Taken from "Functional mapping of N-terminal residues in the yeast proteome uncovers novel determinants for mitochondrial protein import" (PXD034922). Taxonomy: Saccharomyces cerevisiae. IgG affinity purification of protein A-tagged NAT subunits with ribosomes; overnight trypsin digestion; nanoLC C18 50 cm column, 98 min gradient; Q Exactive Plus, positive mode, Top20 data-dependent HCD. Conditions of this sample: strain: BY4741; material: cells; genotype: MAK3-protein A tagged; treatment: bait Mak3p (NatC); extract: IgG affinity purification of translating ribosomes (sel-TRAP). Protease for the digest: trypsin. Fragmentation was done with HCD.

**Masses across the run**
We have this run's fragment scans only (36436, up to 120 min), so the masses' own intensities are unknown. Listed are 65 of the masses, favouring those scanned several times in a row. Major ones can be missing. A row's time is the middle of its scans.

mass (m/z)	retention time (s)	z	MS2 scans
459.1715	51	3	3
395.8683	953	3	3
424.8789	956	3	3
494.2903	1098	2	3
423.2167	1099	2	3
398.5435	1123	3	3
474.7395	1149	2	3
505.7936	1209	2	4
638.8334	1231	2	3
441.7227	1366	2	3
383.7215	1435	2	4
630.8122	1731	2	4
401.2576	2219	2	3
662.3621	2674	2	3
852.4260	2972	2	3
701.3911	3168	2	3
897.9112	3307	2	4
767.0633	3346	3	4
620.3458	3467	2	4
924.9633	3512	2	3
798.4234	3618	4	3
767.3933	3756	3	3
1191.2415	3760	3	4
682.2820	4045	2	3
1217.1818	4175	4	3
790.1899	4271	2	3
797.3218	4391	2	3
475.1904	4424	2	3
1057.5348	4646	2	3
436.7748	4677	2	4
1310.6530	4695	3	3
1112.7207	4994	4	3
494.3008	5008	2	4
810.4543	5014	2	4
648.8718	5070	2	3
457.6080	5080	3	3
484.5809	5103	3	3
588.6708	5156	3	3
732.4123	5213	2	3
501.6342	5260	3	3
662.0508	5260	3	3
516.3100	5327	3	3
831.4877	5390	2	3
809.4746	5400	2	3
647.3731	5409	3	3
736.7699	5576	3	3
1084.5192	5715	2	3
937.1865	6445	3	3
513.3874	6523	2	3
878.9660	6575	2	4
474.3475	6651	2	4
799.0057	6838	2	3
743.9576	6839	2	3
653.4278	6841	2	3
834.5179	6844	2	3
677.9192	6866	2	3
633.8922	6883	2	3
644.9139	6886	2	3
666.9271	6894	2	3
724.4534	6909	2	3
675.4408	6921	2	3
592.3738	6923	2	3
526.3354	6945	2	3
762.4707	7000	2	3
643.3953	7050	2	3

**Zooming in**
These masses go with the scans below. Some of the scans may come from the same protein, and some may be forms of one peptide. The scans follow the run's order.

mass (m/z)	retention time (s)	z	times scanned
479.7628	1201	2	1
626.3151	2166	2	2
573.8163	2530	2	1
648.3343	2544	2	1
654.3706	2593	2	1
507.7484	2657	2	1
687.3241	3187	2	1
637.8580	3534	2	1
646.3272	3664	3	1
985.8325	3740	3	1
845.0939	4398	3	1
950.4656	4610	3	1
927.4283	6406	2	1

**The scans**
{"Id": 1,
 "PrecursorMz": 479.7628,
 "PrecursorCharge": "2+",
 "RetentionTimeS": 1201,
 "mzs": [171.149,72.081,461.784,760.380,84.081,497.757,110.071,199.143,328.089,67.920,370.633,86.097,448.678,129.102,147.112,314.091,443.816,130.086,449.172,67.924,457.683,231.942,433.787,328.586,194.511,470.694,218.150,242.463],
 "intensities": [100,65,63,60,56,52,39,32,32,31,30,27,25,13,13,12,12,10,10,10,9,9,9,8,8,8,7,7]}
Suggested sequence: VVGEENLAK
Estimated confidence: 0.60
Peak identities:
72.081: imm(V)
84.081: imm(K-NH3)
86.097: imm(L/I)
129.102: y1-H2O
130.086: y1-NH3
147.112: y1
171.149: a2
199.143: b2
218.150: y2
760.380: y7

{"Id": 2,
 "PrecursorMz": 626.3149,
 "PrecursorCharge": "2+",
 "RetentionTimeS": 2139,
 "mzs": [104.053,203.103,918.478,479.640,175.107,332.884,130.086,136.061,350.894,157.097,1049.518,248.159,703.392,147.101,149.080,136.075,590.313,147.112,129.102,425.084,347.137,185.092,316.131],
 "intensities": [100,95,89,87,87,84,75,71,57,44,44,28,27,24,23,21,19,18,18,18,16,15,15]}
Suggested sequence: TTMSQLNDITK
Estimated confidence: 0.99
Peak identities:
104.053: imm(M)
129.102: y1-H2O
130.086: y1-NH3
147.112: y1
175.107: a2
185.092: b2-H2O
203.103: b2
248.159: y2
316.131: b3-H2O
347.137: internal MSQ
590.313: y5
703.392: y6
918.478: y8
1049.518: y9

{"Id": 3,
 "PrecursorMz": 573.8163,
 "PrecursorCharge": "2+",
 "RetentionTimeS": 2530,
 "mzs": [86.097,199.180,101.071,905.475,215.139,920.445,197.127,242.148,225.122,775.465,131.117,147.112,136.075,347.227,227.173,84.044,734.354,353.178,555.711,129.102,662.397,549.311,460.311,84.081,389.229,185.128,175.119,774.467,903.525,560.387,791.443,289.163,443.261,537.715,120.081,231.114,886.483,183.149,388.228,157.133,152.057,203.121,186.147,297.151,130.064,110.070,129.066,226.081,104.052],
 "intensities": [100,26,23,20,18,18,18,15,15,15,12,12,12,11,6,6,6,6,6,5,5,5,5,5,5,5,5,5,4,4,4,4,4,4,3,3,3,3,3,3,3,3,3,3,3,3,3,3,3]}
Suggested sequence: LQNELFINR
Estimated confidence: 0.99
Peak identities:
84.044: imm(E-H2O)
86.097: imm(L/I)
101.071: imm(Q)
120.081: imm(F)
175.119: y1
225.122: b2-NH3
242.148: b2
289.163: y2
549.311: y4
662.397: y5
791.443: y6
905.475: y7

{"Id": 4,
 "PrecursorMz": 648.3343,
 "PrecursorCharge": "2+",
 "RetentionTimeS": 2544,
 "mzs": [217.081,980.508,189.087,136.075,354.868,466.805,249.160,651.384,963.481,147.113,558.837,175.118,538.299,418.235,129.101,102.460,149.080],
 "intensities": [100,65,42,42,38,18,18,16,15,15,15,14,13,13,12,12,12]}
Suggested sequence: SEVNNTLSYLR
Estimated confidence: 0.99
Peak identities:
136.075: imm(Y)
175.118: y1
189.087: a2
217.081: b2
538.299: y4
651.384: y5
963.481: y8-NH3
980.508: y8

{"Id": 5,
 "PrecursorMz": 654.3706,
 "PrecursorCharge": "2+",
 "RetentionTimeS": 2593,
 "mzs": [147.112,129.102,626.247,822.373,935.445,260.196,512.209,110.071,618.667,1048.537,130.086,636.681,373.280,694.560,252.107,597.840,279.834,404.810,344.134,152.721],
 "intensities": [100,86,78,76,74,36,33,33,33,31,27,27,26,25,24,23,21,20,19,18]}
Suggested sequence: (+42.01)-ASSSHNPVILLK
Estimated confidence: 0.99
Peak identities:
110.071: imm(H)
129.102: y1-H2O
130.086: y1-NH3
147.112: y1
252.107: internal HN
260.196: y2
373.280: y3
512.209: b5
597.840: y11^2
626.247: b6
822.373: b8
935.445: b9
1048.537: b10

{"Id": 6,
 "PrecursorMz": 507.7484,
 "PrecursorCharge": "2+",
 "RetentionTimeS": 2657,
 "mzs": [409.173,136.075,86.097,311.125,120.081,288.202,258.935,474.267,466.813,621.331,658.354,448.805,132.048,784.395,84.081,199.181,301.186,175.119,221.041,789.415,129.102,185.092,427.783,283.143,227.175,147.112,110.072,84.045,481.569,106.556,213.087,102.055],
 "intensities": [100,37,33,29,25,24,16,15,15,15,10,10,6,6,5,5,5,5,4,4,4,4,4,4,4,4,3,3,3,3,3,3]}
Suggested sequence: ETYFADLR
Estimated confidence: 0.99
Peak identities:
84.045: imm(E-H2O)
86.097: imm(L/I)
102.055: a1
120.081: imm(F)
136.075: imm(Y)
175.119: y1
213.087: b2-H2O
288.202: y2
474.267: y4
621.331: y5
784.395: y6

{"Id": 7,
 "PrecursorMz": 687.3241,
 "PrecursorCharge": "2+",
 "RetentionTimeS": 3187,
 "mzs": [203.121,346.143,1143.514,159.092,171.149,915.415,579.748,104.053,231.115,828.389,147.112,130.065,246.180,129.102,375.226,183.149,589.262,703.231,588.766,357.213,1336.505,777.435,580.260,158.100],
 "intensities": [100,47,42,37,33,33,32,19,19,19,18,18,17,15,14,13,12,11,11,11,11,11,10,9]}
Suggested sequence: MVDLSASWSYSK
Estimated confidence: 0.90
Peak identities:
104.053: imm(M)
129.102: y1-H2O
147.112: y1
159.092: imm(W)
203.121: a2
231.115: b2
346.143: b3
828.389: y7
915.415: y8
1143.514: y10

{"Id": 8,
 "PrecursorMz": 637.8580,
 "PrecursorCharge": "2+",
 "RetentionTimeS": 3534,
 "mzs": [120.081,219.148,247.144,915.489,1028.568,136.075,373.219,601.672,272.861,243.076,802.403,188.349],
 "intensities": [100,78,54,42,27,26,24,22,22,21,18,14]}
Suggested sequence: FVILNSLDPTR
Estimated confidence: 0.90
Peak identities:
120.081: imm(F)
219.148: a2
247.144: b2
373.219: y3
802.403: y7
915.489: y8
1028.568: y9

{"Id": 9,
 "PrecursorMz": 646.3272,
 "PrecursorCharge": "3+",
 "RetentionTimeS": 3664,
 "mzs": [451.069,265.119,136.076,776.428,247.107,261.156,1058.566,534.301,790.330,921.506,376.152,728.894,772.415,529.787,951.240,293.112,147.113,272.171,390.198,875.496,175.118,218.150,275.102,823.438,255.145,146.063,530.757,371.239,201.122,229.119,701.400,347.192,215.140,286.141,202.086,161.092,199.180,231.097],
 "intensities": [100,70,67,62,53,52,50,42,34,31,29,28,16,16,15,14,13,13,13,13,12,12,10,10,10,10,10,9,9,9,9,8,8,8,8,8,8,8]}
Suggested sequence: EYTSGDLIHGFITIENK
Estimated confidence: 0.99
Peak identities:
136.076: imm(Y)
147.113: y1
201.122: internal DL-CO
215.140: internal IT
229.119: internal DL
261.156: y2
265.119: a2
275.102: b2-H2O
286.141: internal GDL
293.112: b2
376.152: b3-H2O
390.198: y3
529.787: y9^2
728.894: y13^2
772.415: y14^2
921.506: y8
1058.566: y9

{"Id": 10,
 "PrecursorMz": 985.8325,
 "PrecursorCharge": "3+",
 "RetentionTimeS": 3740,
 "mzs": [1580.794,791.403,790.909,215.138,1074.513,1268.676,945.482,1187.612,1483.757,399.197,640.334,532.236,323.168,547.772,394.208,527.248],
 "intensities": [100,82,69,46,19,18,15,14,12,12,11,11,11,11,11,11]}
Suggested sequence: EIGYSPAINDTTLPPQAIEYAALQHDK
Estimated confidence: 0.90
Peak identities:
215.138: a2
323.168: internal PPQ
394.208: internal PPQA
399.197: y3
527.248: y4
532.236: b5-H2O
640.334: y5
790.909: y14^2
791.403: y14^2 13C
945.482: b9
1074.513: y9
1187.612: y10
1483.757: y13
1580.794: y14

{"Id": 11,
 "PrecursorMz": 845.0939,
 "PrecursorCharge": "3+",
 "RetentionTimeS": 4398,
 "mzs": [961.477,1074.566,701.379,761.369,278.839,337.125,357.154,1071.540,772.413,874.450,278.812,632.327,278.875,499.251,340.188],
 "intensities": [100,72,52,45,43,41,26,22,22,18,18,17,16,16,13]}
Suggested sequence: STWVGESTISPSNILSLEQLDEK
Estimated confidence: 0.60
Peak identities:
357.154: b3-H2O
632.327: y5
761.369: y6
874.450: y7
961.477: b9
1071.540: y20-NH3^2
1074.566: y9

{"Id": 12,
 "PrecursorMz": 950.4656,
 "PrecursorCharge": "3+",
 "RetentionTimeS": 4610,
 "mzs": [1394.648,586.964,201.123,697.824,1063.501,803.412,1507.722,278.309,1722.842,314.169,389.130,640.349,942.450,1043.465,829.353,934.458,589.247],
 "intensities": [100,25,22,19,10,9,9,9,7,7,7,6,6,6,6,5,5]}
Suggested sequence: SLTDGDINNVVDVLPSFEMYNTLHR
Estimated confidence: 0.90
Peak identities:
201.123: b2
314.169: internal VVD
389.130: internal TDGD
589.247: b6
640.349: y5
697.824: y11^2
803.412: y6
934.458: y7
1063.501: y8
1394.648: y11
1507.722: y12

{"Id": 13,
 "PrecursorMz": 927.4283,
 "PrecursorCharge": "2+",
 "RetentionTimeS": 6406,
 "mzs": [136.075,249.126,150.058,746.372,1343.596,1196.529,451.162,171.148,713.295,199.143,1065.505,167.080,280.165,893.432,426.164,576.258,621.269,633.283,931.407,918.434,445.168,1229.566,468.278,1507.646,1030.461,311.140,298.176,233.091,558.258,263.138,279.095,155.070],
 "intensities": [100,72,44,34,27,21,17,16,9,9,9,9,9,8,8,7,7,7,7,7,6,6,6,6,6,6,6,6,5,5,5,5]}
Suggested sequence: YDPSIGIFGMDFYVVM
Estimated confidence: 0.99
Peak identities:
136.075: imm(Y)
150.058: y1
171.148: internal VV-CO
199.143: internal VV
249.126: y2
263.138: internal YV
279.095: b2
280.165: internal PSI-H2O
298.176: internal PSI
426.164: internal DFY
445.168: b4-H2O
451.162: internal FGMD
468.278: internal PSIGI
558.258: b5-H2O
576.258: b5
633.283: b6
746.372: b7
893.432: b8
918.434: precursor-H2O^2
1196.529: b11
1343.596: b12

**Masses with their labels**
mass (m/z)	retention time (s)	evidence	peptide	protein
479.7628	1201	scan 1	VVGEENLAK (uncertain)	SLC1, if the peptide is right
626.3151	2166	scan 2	TTMSQLNDITK	BUL1
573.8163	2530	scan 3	LQNELFINR	CRM2
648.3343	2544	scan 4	SEVNNTLSYLR	CRM2
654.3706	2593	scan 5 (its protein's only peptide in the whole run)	(+42.01)-ASSSHNPVILLK	IKI1 (rests on one peptide)
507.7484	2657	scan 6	ETYFADLR	TRS65
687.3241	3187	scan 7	MVDLSASWSYSK	BUL1
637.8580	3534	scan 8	FVILNSLDPTR	CRM2
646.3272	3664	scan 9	EYTSGDLIHGFITIENK	BUL1
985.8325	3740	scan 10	EIGYSPAINDTTLPPQAIEYAALQHDK	SLC1
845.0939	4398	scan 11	STWVGESTISPSNILSLEQLDEK (uncertain)	SSD1, if the peptide is right
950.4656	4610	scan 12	SLTDGDINNVVDVLPSFEMYNTLHR	BUL1
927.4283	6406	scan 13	YDPSIGIFGMDFYVVM	RPL11A (or a close relative)

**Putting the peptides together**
- Scans 2, 7, 9 and 12: 4 peptides of Ubiquitin ligase-binding protein BUL1 (BUL1, P48524). These scans cover residues 118-142, 280-296, 332-343 and 497-507 of its 976 residues.
- Scans 3, 4 and 8: 3 peptides of Homeostatic regulator of DAG (CRM2, Q12275). These scans cover residues 393-403, 550-558 and 1469-1479 of its 1648 residues.